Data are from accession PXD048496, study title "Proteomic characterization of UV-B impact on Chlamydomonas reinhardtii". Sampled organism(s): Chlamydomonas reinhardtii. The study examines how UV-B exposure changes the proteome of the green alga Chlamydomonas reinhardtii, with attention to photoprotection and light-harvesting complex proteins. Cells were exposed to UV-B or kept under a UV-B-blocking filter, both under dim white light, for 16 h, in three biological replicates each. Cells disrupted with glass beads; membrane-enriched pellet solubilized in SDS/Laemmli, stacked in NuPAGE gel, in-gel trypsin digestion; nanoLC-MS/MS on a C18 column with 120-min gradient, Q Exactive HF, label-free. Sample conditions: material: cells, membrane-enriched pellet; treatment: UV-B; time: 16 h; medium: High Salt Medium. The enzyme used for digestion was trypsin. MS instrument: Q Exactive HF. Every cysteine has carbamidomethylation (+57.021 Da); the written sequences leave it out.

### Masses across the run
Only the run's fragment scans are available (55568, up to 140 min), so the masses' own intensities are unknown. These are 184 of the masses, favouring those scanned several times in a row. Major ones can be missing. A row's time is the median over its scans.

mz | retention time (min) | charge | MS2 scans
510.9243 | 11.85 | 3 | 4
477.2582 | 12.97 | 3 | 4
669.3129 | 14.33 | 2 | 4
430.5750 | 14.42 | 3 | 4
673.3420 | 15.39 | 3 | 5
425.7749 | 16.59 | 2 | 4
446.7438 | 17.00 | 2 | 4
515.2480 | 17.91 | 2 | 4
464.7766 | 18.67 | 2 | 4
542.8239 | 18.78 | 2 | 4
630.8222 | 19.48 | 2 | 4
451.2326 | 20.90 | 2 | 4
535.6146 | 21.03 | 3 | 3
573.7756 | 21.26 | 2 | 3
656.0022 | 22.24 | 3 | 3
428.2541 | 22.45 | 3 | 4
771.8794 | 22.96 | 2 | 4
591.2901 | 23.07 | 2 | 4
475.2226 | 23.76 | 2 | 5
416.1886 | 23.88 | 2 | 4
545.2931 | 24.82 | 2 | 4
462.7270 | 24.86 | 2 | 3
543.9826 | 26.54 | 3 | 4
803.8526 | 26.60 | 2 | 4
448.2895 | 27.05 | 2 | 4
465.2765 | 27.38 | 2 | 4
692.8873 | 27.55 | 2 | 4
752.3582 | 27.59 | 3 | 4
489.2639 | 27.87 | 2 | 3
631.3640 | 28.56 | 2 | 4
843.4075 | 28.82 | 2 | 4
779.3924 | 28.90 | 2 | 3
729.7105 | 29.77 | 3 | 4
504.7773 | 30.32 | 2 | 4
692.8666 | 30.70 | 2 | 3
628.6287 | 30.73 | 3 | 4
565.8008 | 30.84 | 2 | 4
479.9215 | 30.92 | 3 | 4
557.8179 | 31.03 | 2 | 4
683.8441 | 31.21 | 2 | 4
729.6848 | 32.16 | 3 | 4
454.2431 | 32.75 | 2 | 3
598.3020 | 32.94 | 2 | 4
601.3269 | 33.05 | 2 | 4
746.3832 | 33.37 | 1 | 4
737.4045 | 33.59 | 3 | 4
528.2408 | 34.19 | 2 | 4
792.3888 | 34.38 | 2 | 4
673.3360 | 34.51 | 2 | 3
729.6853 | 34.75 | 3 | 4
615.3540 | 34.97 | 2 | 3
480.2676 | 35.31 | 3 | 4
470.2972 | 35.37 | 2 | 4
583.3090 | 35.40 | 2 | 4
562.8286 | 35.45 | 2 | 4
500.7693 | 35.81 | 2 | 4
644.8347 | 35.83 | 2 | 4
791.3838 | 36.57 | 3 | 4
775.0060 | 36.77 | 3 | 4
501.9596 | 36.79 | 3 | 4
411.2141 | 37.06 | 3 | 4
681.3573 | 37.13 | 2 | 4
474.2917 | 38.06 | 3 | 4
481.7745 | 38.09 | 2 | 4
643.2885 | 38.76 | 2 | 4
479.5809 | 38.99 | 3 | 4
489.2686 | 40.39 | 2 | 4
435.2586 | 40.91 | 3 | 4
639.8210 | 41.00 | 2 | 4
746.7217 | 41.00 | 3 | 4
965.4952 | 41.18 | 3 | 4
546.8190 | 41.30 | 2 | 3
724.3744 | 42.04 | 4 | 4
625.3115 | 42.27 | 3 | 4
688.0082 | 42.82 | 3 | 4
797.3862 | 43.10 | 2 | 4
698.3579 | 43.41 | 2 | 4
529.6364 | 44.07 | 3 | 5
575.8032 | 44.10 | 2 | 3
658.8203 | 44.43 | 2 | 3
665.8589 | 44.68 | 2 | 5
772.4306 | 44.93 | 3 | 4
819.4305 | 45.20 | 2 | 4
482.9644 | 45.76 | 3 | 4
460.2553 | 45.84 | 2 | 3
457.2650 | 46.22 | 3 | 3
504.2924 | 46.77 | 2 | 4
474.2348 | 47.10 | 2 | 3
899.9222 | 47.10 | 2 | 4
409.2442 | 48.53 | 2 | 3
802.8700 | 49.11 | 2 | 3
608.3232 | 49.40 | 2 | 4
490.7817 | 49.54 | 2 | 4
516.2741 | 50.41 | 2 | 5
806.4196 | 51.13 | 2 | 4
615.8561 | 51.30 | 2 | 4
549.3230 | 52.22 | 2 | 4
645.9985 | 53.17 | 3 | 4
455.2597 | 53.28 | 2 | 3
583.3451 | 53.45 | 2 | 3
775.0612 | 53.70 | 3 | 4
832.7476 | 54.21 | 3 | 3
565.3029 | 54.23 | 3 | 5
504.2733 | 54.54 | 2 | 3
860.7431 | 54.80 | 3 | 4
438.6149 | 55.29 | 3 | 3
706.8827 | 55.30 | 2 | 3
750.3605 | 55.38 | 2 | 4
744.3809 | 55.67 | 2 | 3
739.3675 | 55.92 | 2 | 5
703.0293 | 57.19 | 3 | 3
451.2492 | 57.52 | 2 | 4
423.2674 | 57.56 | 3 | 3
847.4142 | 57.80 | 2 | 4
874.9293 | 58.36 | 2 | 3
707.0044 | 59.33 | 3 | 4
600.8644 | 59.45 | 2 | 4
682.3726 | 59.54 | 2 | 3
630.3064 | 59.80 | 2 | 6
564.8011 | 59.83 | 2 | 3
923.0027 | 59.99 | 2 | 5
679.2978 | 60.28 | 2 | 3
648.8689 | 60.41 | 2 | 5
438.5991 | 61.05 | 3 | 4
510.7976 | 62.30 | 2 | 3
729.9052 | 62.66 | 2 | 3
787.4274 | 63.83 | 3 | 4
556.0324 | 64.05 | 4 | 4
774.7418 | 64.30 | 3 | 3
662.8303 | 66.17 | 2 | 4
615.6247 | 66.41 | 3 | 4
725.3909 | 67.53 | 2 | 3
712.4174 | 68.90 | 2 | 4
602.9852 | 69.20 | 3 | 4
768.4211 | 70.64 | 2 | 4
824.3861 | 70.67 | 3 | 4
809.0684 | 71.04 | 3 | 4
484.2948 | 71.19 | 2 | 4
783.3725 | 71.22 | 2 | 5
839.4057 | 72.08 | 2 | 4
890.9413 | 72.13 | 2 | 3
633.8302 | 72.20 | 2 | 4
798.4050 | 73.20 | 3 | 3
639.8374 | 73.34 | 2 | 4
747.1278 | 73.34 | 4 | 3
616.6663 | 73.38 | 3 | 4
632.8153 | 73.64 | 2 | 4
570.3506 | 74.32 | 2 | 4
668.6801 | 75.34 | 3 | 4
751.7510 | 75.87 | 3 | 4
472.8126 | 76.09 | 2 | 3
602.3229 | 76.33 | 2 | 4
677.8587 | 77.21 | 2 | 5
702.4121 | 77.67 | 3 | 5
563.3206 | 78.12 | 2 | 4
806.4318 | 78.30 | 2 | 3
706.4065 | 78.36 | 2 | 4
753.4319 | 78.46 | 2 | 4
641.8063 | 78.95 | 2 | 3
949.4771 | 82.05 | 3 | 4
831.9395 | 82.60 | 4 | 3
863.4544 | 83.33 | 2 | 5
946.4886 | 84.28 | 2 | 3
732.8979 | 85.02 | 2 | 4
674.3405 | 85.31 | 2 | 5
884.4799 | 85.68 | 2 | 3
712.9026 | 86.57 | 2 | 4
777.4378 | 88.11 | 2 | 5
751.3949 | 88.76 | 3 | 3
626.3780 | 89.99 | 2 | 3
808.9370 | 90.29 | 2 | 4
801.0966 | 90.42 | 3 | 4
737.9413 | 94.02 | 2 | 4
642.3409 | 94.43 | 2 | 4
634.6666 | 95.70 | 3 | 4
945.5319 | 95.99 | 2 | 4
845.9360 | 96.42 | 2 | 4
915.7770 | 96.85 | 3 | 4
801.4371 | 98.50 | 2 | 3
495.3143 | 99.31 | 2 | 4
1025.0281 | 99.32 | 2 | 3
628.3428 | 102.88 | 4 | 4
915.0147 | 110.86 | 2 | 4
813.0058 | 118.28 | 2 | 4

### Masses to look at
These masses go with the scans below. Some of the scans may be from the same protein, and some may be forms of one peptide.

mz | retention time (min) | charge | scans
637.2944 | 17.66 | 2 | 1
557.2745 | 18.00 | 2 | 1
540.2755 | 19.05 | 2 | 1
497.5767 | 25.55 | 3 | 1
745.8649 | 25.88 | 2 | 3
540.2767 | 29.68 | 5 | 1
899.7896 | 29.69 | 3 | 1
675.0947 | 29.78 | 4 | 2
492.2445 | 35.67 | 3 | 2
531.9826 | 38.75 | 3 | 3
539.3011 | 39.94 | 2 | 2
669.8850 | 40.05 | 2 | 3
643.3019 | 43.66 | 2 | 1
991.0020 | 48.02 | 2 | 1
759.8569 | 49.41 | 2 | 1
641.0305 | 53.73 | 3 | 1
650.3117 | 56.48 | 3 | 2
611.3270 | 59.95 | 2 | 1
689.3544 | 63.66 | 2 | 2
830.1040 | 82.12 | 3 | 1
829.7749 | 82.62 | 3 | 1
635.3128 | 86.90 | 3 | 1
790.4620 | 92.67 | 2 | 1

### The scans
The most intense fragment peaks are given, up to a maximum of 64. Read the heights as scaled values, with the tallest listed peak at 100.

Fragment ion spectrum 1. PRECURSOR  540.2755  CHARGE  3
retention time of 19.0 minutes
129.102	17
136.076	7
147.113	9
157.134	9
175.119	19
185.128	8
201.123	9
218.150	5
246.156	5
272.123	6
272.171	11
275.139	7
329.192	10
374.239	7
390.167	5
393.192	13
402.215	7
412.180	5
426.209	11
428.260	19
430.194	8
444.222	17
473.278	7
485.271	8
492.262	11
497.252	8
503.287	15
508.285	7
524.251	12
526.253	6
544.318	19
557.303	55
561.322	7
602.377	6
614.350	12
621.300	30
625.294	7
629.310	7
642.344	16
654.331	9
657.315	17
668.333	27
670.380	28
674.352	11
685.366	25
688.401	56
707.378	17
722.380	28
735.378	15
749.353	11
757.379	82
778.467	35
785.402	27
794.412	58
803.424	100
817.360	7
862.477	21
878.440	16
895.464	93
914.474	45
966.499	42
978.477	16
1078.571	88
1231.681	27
Suggested sequence: KVAEDVDLQEVAM[Oxidation]R (prob. 90%)
Source protein: AAA+ ATPase domain-containing protein (CHLRE_17g720050v5, A8J6C7)
What each peak is: y1 175.119, y3-64 329.192, y3 393.192, y4-64 428.260, y4 492.262, b5-17 526.253, y5-64 557.303, a6 614.350, y5 621.300, b6 642.344, y6-64 685.366, y6 749.353, b7 757.379

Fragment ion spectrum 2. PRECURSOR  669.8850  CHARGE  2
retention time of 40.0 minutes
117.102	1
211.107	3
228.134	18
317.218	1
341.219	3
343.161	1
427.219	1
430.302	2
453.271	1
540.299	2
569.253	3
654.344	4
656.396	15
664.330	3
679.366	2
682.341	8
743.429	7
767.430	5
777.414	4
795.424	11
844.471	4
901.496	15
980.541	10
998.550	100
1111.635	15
Suggested sequence: VQLPGTSPELLGK (prob. 99%)
Source protein: AAA+ ATPase domain-containing protein (CHLRE_17g720050v5, A8J6C7)
What each peak is: b2-17 211.107, b2 228.134, y3 317.218, b3 341.219, int PGTS 343.161, int SPEL 427.219, y4 430.302, int PELL 453.271, int PGTSPE 569.253, y6 656.396, y7 743.429, y8 844.471, y9 901.496, y10-18 980.541, y10 998.550, y11 1111.635

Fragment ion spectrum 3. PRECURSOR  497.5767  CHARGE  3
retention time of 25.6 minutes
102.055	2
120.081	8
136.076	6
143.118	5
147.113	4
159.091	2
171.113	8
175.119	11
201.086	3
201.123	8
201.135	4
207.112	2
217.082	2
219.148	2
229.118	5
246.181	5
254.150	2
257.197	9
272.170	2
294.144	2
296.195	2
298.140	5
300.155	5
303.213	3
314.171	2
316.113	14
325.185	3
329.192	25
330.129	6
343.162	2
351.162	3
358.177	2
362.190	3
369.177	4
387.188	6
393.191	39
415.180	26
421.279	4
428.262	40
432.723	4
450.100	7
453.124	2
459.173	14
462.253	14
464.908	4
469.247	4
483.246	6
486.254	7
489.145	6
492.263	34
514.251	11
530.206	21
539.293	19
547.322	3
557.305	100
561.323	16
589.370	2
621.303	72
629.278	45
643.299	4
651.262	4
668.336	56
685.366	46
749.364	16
Compared with scan 1, this peptide measures about 128.10 Da lighter. The peaks in common include scan 1's y1, y3, y4, y5 and y6. Moved by the same mass: that scan's b6 to 514.251 (b5 here), b7 to 629.278 (b6 here).
Suggested sequence: VAEDVDLQEVAM[Oxidation]R (prob. 99%)
Source protein: AAA+ ATPase domain-containing protein (CHLRE_17g720050v5, A8J6C7)
What each peak is: imm(E) 102.055, a2 143.118, b2 171.113, y1 175.119, b3 300.155, int AED 316.113, y3-64 329.192, int DVD 330.129, a4 387.188, y3 393.191, b4 415.180, y4-64 428.262, int EDVD 459.173, a5 486.254, y4 492.263, b5 514.251, y5-64 557.305, y5 621.303, b6 629.278, y6-64 685.366, y6 749.364

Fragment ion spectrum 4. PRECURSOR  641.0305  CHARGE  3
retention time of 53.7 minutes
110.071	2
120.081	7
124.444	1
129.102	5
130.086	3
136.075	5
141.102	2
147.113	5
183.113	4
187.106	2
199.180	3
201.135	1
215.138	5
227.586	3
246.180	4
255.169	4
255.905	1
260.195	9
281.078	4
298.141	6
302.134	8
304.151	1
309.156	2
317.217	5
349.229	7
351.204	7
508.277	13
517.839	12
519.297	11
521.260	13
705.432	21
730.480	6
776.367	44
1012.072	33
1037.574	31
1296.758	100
Suggested sequence: [Gln->pyro-Glu]-QVSVDLPDQKGRLEILK (prob. 90%)
Source protein: AAA+ ATPase domain-containing protein (CHLRE_17g720050v5, A8J6C7)
What each peak is: y1-18 129.102, y1-17 130.086, y1 147.113, a2 183.113, y2 260.195, b3 298.141, int SVD 302.134, y12(2+) 705.432, y11 1296.758

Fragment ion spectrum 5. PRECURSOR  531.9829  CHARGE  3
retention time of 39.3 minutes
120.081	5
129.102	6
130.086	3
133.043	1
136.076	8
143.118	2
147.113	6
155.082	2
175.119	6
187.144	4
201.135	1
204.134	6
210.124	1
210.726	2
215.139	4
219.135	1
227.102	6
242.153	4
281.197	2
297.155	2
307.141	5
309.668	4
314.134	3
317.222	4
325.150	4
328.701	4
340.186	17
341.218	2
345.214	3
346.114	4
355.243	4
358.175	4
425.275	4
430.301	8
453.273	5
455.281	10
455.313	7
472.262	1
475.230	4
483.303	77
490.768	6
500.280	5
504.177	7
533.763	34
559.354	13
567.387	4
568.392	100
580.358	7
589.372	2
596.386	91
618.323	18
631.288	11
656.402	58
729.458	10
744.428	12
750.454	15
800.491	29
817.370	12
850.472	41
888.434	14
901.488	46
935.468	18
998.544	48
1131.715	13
Compared with scan 2, this peptide measures about 255.17 Da heavier. Recurring here: scan 2's y3, y4, y6, y9 and y10. Moved by the same mass: scan 2's b2 to 483.303 (b4 here), b3 to 596.386 (b5 here).
Suggested sequence: VRVQLPGTSPELLGK (prob. 99%)
Source protein: AAA+ ATPase domain-containing protein (CHLRE_17g720050v5, A8J6C7)
What each peak is: b2-17(2+) 120.081, y1-18 129.102, y1-17 130.086, y1 147.113, int PG 155.082, y2 204.134, int PE 227.102, b4(2+) 242.153, int SPE 314.134, y3 317.222, y6(2+) 328.701, int PEL 340.186, int VQL 341.218, b3 355.243, y4 430.301, int PELL 453.273, b4 483.303, y10-18(2+) 490.768, y5 559.354, a5 568.392, b5 596.386, y6 656.402, b7 750.454, y9 901.488, y10 998.544

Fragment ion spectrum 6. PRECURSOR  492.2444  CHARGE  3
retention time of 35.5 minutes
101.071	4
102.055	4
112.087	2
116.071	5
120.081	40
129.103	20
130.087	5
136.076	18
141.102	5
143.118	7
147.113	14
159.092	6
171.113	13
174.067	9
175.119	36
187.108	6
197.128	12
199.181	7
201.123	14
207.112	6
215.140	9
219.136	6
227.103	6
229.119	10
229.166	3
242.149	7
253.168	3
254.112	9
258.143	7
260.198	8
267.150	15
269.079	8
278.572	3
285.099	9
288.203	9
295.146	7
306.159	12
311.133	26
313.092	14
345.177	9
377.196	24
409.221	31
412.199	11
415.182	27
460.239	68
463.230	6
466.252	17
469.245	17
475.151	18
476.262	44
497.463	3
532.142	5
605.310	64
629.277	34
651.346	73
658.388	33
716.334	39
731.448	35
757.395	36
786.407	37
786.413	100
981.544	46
Compared with scan 3, this peptide measures about 16.00 Da lighter. Recurring here: that scan's b2, b4, b6 and y1. Shifted by that mass: scan 3's y3 to 377.196, y4 to 476.262, y5 to 605.310.
Suggested sequence: VAEDVDLQEVAMR (prob. 99%)
Source protein: AAA+ ATPase domain-containing protein (CHLRE_17g720050v5, A8J6C7)
What each peak is: imm(Q) 101.071, imm(E) 102.055, imm(R-17) 112.087, a2 143.118, b2 171.113, y1 175.119, y2 306.159, y3 377.196, b4 415.182, y4 476.262, y5 605.310, b6 629.277, y6-17 716.334

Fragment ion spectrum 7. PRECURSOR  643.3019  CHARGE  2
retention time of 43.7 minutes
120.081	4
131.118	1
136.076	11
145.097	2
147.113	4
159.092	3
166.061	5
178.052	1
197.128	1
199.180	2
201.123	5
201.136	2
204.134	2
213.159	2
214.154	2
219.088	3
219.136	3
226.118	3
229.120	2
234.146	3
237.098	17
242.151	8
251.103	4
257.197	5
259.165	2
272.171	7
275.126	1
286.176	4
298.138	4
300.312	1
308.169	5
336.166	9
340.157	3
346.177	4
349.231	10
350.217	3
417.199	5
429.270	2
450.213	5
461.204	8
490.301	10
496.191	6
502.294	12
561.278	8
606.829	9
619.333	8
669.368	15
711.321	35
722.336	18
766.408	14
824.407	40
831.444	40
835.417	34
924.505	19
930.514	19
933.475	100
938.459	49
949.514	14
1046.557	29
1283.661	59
Suggested sequence: SPYNLNFMGSR (prob. 45%)
Source protein: a variant or close relative of Pherophorin domain-containing protein (CHLRE_06g272250v5, A0A2K3DNE7), if the peptide is right
What each peak is: imm(F) 120.081, imm(Y) 136.076, y4 450.213, y6 711.321, y7 824.407, y8 938.459

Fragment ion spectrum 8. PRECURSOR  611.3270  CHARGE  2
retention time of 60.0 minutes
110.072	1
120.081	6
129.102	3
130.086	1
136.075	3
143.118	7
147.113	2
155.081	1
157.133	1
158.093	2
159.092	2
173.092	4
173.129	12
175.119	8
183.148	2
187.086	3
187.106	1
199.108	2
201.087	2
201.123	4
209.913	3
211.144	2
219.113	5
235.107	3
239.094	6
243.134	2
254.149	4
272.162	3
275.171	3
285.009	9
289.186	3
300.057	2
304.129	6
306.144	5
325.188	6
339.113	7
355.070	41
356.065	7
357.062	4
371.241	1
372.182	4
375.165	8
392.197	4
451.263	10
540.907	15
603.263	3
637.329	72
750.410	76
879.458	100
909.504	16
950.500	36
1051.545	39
Suggested sequence: GITAELGEYLR (prob. 99%)
Source protein: Mitochondrial glycoprotein (CHLRE_10g447100v5, A0A2K3DAY3)
What each peak is: imm(Y) 136.075, a2 143.118, int TA-18 155.081, y1-17 158.093, int TA 173.092, y1 175.119, int AE 201.087, int EL 243.134, b3-18 254.149, b3 272.162, b4-18 325.188, y3 451.263, y5 637.329, y6 750.410, y7 879.458, y8 950.500, y9 1051.545

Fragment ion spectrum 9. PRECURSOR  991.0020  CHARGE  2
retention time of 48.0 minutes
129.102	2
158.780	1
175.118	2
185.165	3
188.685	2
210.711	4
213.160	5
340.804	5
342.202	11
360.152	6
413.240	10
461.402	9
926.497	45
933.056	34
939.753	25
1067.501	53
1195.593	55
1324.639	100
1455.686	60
Suggested sequence: IVEALMEKETLTGDEFR (prob. 99%)
Source protein: AAA+ ATPase domain-containing protein (CHLRE_17g720050v5, A8J6C7)
What each peak is: y1 175.118, a2 185.165, b2 213.160, b3 342.202, b4 413.240, y9 1067.501, y10 1195.593, y11 1324.639, y12 1455.686

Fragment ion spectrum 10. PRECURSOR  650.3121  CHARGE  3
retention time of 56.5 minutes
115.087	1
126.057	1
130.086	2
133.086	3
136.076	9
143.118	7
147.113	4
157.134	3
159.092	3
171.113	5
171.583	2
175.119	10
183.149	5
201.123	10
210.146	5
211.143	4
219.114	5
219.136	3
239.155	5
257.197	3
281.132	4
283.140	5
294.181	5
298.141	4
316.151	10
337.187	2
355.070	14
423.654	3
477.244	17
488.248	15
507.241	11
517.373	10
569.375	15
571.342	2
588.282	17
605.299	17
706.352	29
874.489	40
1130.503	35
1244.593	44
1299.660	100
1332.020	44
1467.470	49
Suggested sequence: GIYFSHFYDLTQSSQR (prob. 90%)
Source protein: SAC domain-containing protein (CHLRE_09g388750v5, A0A2K3DDN4)
What each peak is: imm(Y) 136.076, a2 143.118, b2 171.113, y1 175.119, y4 477.244, y5-17 588.282, y5 605.299, y6 706.352, b9 1130.503, y10 1244.593

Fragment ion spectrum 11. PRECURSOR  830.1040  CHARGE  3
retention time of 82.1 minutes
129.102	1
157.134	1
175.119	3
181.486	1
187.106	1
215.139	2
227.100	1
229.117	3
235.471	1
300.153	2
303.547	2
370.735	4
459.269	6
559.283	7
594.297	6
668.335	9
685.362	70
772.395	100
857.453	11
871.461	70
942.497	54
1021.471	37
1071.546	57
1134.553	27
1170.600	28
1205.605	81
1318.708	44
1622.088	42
Suggested sequence: KVDLYEN[Deamidated]GTIAIVEAVSPELGNR (prob. 85%)
Source protein: AAA+ ATPase domain-containing protein (CHLRE_17g720050v5, A8J6C7)
What each peak is: y1 175.119, int VS 187.106, int TI 215.139, int PE 227.100, int DL 229.117, int VEA 300.153, y4 459.269, b10-17(2+) 559.283, b11-18(2+) 594.297, y6-17 668.335, y6 685.362, y7 772.395, y8 871.461, y9 942.497, b9 1021.471, y10 1071.546, b10 1134.553, y11 1170.600, b11 1205.605, b12 1318.708

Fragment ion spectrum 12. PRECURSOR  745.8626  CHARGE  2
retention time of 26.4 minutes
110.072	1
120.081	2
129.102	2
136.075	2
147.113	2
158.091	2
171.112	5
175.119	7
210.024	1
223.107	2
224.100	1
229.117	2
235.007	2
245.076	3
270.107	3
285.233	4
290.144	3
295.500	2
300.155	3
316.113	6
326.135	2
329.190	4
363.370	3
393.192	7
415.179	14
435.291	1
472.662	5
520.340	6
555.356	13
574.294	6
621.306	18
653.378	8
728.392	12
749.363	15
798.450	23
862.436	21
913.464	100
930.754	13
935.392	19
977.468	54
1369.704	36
The same neutral mass as scan 3, at another charge. Recurring here: scan 3's b2, b3, b4, y1, y3, y5 and y6.
Suggested sequence: VAEDVDLQEVAM[Oxidation]R (prob. 99%)
Source protein: AAA+ ATPase domain-containing protein (CHLRE_17g720050v5, A8J6C7)
What each peak is: y1-17 158.091, b2 171.112, y1 175.119, b3 300.155, int AED 316.113, y3-64 329.190, y3 393.192, b4 415.179, y5 621.306, y6 749.363, y7-64 798.450, y7 862.436, y8 977.468

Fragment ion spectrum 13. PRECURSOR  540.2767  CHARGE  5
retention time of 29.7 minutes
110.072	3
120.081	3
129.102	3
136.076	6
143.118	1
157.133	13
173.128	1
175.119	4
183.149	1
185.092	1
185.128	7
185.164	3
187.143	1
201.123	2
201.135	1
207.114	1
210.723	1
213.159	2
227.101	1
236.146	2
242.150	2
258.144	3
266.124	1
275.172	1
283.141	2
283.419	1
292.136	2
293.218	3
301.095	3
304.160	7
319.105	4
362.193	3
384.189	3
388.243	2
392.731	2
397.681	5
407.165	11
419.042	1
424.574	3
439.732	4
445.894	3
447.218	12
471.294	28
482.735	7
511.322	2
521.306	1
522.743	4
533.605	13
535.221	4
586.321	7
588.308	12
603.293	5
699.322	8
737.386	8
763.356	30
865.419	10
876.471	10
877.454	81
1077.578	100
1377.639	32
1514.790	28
Suggested sequence: ALVAYHEVGHAICGTLQPGHDPVQK (prob. 90%)
Source protein: AAA+ ATPase domain-containing protein (CHLRE_17g720050v5, A8J6C7)
What each peak is: imm(H) 110.072, y1-18 129.102, imm(Y) 136.076, a2 157.133, b2 185.128, y2-17 258.144, int GHA 266.124, y2 275.172, int QPG 283.141, int CGT-18 301.095, int CGT 319.105, y6(2+) 362.193, int PGHD 407.165, y4 471.294, y5 586.321, int PGHDPV 603.293, y8 877.454

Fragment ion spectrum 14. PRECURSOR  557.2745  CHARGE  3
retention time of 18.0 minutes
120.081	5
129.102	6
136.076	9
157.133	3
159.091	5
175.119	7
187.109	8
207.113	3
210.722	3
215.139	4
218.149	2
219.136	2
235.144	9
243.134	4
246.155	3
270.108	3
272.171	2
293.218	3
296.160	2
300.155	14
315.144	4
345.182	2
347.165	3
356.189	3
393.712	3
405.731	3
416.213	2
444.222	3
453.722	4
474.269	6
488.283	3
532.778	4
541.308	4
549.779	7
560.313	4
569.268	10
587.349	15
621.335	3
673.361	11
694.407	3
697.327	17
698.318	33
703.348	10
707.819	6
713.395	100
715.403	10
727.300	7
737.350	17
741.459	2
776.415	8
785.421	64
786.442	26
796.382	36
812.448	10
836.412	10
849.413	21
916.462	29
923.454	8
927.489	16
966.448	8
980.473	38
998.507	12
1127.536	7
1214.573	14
Suggested sequence: AAIEASFGSVDEM[Oxidation]KAK (prob. 99%)
Source protein: Superoxide dismutase [Mn], mitochondrial (SODA, Q42684)
What each peak is: imm(F) 120.081, y1-18 129.102, y2 218.149, y8-17(2+) 453.722, y13(2+) 707.819, y6 737.350, y7 836.412, y8 923.454, y9 980.473, y10 1127.536, y11 1214.573

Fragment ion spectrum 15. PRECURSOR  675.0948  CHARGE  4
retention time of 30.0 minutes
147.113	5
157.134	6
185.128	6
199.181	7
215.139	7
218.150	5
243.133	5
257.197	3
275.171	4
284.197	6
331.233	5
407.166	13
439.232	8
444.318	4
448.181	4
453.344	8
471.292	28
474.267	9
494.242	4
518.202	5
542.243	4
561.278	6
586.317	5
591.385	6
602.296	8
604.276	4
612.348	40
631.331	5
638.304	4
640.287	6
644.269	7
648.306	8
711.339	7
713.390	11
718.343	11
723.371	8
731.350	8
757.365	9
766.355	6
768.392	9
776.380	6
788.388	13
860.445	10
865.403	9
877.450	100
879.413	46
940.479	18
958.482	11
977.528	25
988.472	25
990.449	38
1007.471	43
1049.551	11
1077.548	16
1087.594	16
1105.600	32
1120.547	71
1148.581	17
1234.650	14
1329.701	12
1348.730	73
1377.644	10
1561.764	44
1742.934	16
Same neutral mass as scan 13, in a different charge state and at about the same time. The peaks in common include that scan's b2, y2, y4, y5 and y8.
Suggested sequence: ALVAYHEVGHAICGTLQPGHDPVQK (prob. 99%)
Source protein: AAA+ ATPase domain-containing protein (CHLRE_17g720050v5, A8J6C7)
What each peak is: y1 147.113, a2 157.134, b2 185.128, y2 275.171, b3 284.197, int PGHD 407.166, y8(2+) 439.232, y4 471.292, y5 586.317, b12(2+) 631.331, y6 723.371, y8 877.450, b9 940.479, y9-17 988.472, a10 1049.551, b10 1077.548, b11 1148.581, b15-18 1561.764

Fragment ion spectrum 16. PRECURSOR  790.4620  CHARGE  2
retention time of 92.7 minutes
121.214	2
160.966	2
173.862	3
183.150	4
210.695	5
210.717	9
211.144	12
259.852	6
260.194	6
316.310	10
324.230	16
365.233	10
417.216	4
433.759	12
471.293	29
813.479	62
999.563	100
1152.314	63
Suggested sequence: GSIPLLWTQLPNIK (prob. 85%)
Source protein: SAC domain-containing protein (CHLRE_09g388750v5, A0A2K3DDN4)
What each peak is: int IP-28 183.150, int IP 211.144, y2 260.194, int IPL 324.230, y4 471.293, y7 813.479, y8 999.563

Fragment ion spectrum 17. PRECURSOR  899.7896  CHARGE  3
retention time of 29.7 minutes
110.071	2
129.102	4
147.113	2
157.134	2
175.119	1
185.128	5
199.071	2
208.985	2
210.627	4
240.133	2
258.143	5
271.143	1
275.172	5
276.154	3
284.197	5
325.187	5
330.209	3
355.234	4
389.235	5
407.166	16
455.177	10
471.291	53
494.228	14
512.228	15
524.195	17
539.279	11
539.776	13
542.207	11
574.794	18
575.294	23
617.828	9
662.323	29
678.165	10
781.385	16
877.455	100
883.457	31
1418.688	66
Same neutral mass as scan 13, in a different charge state and at about the same time. The peaks in common include that scan's b2, y2, y4 and y8.
Suggested sequence: ALVAYHEVGHAICGTLQPGHDPVQK (prob. 90%)
Source protein: AAA+ ATPase domain-containing protein (CHLRE_17g720050v5, A8J6C7)
What each peak is: imm(H) 110.071, y1-18 129.102, y1 147.113, a2 157.134, b2 185.128, y2-17 258.143, y2 275.172, b3 284.197, int PVQ 325.187, b4 355.234, int PGHD 407.166, y4 471.291, b10(2+) 539.279, b10(2+) isotope 539.776, b11(2+) 574.794, b11(2+) isotope 575.294, b15-18(2+) 781.385, y8 877.455, b8 883.457, y13-18 1418.688

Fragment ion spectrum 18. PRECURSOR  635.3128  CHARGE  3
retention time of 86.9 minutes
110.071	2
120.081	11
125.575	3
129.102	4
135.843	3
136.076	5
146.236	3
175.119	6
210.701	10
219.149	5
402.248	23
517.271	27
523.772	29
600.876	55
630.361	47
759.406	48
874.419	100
Suggested sequence: ENAPCLVFVDEIDAVGR (prob. 90%)
Source protein: AAA+ ATPase domain-containing protein (CHLRE_17g720050v5, A8J6C7)
What each peak is: imm(F) 120.081, y1 175.119, y4 402.248, y5 517.271, y6 630.361, y7 759.406, y8 874.419

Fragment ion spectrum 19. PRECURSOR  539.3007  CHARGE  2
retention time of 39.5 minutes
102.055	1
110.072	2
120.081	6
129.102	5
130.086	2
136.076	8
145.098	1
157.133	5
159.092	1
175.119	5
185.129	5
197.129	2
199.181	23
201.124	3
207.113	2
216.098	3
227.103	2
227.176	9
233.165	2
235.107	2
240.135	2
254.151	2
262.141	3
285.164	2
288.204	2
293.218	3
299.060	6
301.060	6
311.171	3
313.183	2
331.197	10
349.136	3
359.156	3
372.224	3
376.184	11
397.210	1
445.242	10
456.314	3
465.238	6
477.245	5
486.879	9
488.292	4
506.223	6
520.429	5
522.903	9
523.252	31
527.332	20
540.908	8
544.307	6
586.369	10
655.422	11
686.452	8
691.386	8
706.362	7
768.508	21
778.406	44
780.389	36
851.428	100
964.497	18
Suggested sequence: LLAGSIFNDK (prob. 99%)
Source protein: cGMP-dependent protein kinase (CPKG1, Q695H0)
What each peak is: imm(F) 120.081, y1-18 129.102, y1-17 130.086, int LA-28 157.133, int LA 185.129, a2 199.181, int SI 201.124, int AGS 216.098, b2 227.176, y2 262.141, y3-17 359.156, y3 376.184, y4-17 506.223, y4 523.252, y7 780.389, y8 851.428

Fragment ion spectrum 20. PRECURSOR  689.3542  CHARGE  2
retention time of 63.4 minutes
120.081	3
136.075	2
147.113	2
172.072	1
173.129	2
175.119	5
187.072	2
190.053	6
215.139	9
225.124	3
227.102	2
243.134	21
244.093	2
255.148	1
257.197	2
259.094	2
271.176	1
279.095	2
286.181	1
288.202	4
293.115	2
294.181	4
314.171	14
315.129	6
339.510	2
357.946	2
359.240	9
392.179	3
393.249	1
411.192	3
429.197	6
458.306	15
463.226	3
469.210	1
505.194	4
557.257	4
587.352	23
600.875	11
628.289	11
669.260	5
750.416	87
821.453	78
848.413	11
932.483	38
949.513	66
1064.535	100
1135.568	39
Suggested sequence: [Formyl]-TIADQAYEVALR (prob. 85%)
Source protein: AAA+ ATPase domain-containing protein (CHLRE_17g720050v5, A8J6C7)
What each peak is: imm(Y) 136.075, y1 175.119, int AD 187.072, a2 215.139, b2-18 225.124, b2 243.134, int DQ 244.093, y2-17 271.176, a3 286.181, y2 288.202, int YE 293.115, b3 314.171, int ADQ 315.129, y3 359.240, int YEV 392.179, b4-18 411.192, b4 429.197, y4 458.306, b5 557.257, y5 587.352, b6 628.289, y6 750.416, y7 821.453, y8-17 932.483, y8 949.513, y9 1064.535, y10 1135.568

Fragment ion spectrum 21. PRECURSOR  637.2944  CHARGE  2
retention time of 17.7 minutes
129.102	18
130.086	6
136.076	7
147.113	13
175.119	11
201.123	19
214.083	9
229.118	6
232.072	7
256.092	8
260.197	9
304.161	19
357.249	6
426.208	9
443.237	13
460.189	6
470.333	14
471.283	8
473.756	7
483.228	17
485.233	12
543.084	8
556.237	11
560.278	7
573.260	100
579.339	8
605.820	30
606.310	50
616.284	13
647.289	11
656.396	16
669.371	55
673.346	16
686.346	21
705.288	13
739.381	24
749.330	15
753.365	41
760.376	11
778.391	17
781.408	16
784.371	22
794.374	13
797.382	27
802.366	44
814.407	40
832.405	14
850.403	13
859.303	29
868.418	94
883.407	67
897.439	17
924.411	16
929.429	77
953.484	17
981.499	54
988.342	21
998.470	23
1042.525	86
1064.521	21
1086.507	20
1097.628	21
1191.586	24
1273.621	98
Suggested sequence: ACLDQLPGDER (prob. 99%)
Source protein: COP-II coat subunit (CHLRE_02g091150v5, A0A2K3E191)
What each peak is: y1 175.119, b2 232.072, y2 304.161, b4 460.189, y5-17 556.237, y5 573.260, y6 686.346, y7-17 797.382, y7 814.407, y8 929.429, y9 1042.525

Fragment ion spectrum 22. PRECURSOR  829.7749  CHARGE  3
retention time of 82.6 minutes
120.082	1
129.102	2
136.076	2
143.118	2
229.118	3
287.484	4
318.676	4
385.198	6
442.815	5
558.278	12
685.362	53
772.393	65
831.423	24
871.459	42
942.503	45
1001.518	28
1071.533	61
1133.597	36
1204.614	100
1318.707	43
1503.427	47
Compared with scan 11, this peptide measures about 0.99 Da lighter. The peaks in common include scan 11's y6, y7, y8, y9 and y10. Moved by the same mass: scan 11's b11 to 1204.614.
Suggested sequence: KVDLYENGTIAIVEAVSPELGNR (prob. 90%)
Source protein: AAA+ ATPase domain-containing protein (CHLRE_17g720050v5, A8J6C7)
What each peak is: imm(Y) 136.076, int DL 229.118, y6 685.362, y7 772.393, y8 871.459, y9 942.503, y10 1071.533, b10 1133.597, b11 1204.614

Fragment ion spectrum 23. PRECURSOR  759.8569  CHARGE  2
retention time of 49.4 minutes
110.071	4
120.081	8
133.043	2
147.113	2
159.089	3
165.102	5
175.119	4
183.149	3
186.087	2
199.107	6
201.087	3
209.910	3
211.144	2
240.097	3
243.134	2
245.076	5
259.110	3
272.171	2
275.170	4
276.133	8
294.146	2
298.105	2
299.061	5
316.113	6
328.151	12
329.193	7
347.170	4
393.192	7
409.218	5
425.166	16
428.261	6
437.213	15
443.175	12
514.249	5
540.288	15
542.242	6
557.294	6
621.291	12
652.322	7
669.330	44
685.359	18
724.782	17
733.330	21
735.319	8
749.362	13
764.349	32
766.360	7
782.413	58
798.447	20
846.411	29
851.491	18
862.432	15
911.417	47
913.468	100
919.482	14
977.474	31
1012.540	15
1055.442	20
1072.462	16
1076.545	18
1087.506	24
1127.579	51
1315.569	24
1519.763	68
Against scan 12, this peptide measures about 27.99 Da heavier. The peaks in common include scan 12's y1, y3, y5, y6, y7 and y8. Moved by the same mass: scan 12's b2 to 199.107, b3 to 328.151, b4 to 443.175.
Suggested sequence: [Formyl]-VAEDVDLQEVAM[Oxidation]R (prob. 85%)
Source protein: AAA+ ATPase domain-containing protein (CHLRE_17g720050v5, A8J6C7)
What each peak is: y1 175.119, b2 199.107, b3 328.151, y3-64 329.193, y3 393.192, b4-18 425.166, y4-64 428.261, b4 443.175, a5 514.249, b5 542.242, y5 621.291, y6-64 685.359, y6 749.362, y7-64 798.447, y7 862.432, y8-64 913.468, y8 977.474, y9-64 1012.540, y9 1076.545

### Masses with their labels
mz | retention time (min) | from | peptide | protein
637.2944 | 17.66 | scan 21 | ACLDQLPGDER | COP-II coat subunit (A0A2K3E191)
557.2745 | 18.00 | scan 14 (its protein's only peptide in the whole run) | AAIEASFGSVDEM[Oxidation]KAK | SODA (rests on one peptide)
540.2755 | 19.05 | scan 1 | KVAEDVDLQEVAM[Oxidation]R | AAA+ ATPase domain-containing protein (A8J6C7)
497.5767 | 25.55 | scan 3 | VAEDVDLQEVAM[Oxidation]R | AAA+ ATPase domain-containing protein (A8J6C7)
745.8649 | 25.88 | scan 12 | VAEDVDLQEVAM[Oxidation]R | AAA+ ATPase domain-containing protein (A8J6C7)
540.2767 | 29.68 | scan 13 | ALVAYHEVGHAICGTLQPGHDPVQK | AAA+ ATPase domain-containing protein (A8J6C7)
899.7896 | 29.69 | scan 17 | ALVAYHEVGHAICGTLQPGHDPVQK | AAA+ ATPase domain-containing protein (A8J6C7)
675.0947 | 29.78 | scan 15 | ALVAYHEVGHAICGTLQPGHDPVQK | AAA+ ATPase domain-containing protein (A8J6C7)
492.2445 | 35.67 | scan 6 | VAEDVDLQEVAMR | AAA+ ATPase domain-containing protein (A8J6C7)
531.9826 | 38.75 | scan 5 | VRVQLPGTSPELLGK | AAA+ ATPase domain-containing protein (A8J6C7)
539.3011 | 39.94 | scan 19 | LLAGSIFNDK | CPKG1
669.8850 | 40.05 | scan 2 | VQLPGTSPELLGK | AAA+ ATPase domain-containing protein (A8J6C7)
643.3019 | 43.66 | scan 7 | SPYNLNFMGSR (only a guess) | a variant or close relative of Pherophorin domain-containing protein (A0A2K3DNE7), if the peptide is right
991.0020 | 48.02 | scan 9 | IVEALMEKETLTGDEFR | AAA+ ATPase domain-containing protein (A8J6C7)
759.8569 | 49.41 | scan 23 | [Formyl]-VAEDVDLQEVAM[Oxidation]R | AAA+ ATPase domain-containing protein (A8J6C7)
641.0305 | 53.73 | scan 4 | [Gln->pyro-Glu]-QVSVDLPDQKGRLEILK | AAA+ ATPase domain-containing protein (A8J6C7)
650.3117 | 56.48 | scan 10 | GIYFSHFYDLTQSSQR | SAC domain-containing protein (A0A2K3DDN4)
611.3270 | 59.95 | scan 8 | GITAELGEYLR | Mitochondrial glycoprotein (A0A2K3DAY3)
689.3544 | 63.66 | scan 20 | [Formyl]-TIADQAYEVALR | AAA+ ATPase domain-containing protein (A8J6C7)
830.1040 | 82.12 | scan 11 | KVDLYEN[Deamidated]GTIAIVEAVSPELGNR | AAA+ ATPase domain-containing protein (A8J6C7)
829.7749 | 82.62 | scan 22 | KVDLYENGTIAIVEAVSPELGNR | AAA+ ATPase domain-containing protein (A8J6C7)
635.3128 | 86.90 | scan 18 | ENAPCLVFVDEIDAVGR | AAA+ ATPase domain-containing protein (A8J6C7)
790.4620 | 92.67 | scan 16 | GSIPLLWTQLPNIK | SAC domain-containing protein (A0A2K3DDN4)

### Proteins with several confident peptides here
- Scans 1, 2, 3, 4, 5, 6, 9, 11, 12, 13, 15, 17, 18, 20, 22 and 23: 10 peptides of AAA+ ATPase domain-containing protein (CHLRE_17g720050v5, A8J6C7). These scans cover residues 97-119, 123-137, 306-322, 380-396, 403-416, 472-496, 614-625 and 637-653 of its 689 residues.
- Scans 10 and 16: 2 peptides of SAC domain-containing protein (CHLRE_09g388750v5, A0A2K3DDN4). These scans cover residues 134-149 and 268-281 of its 640 residues.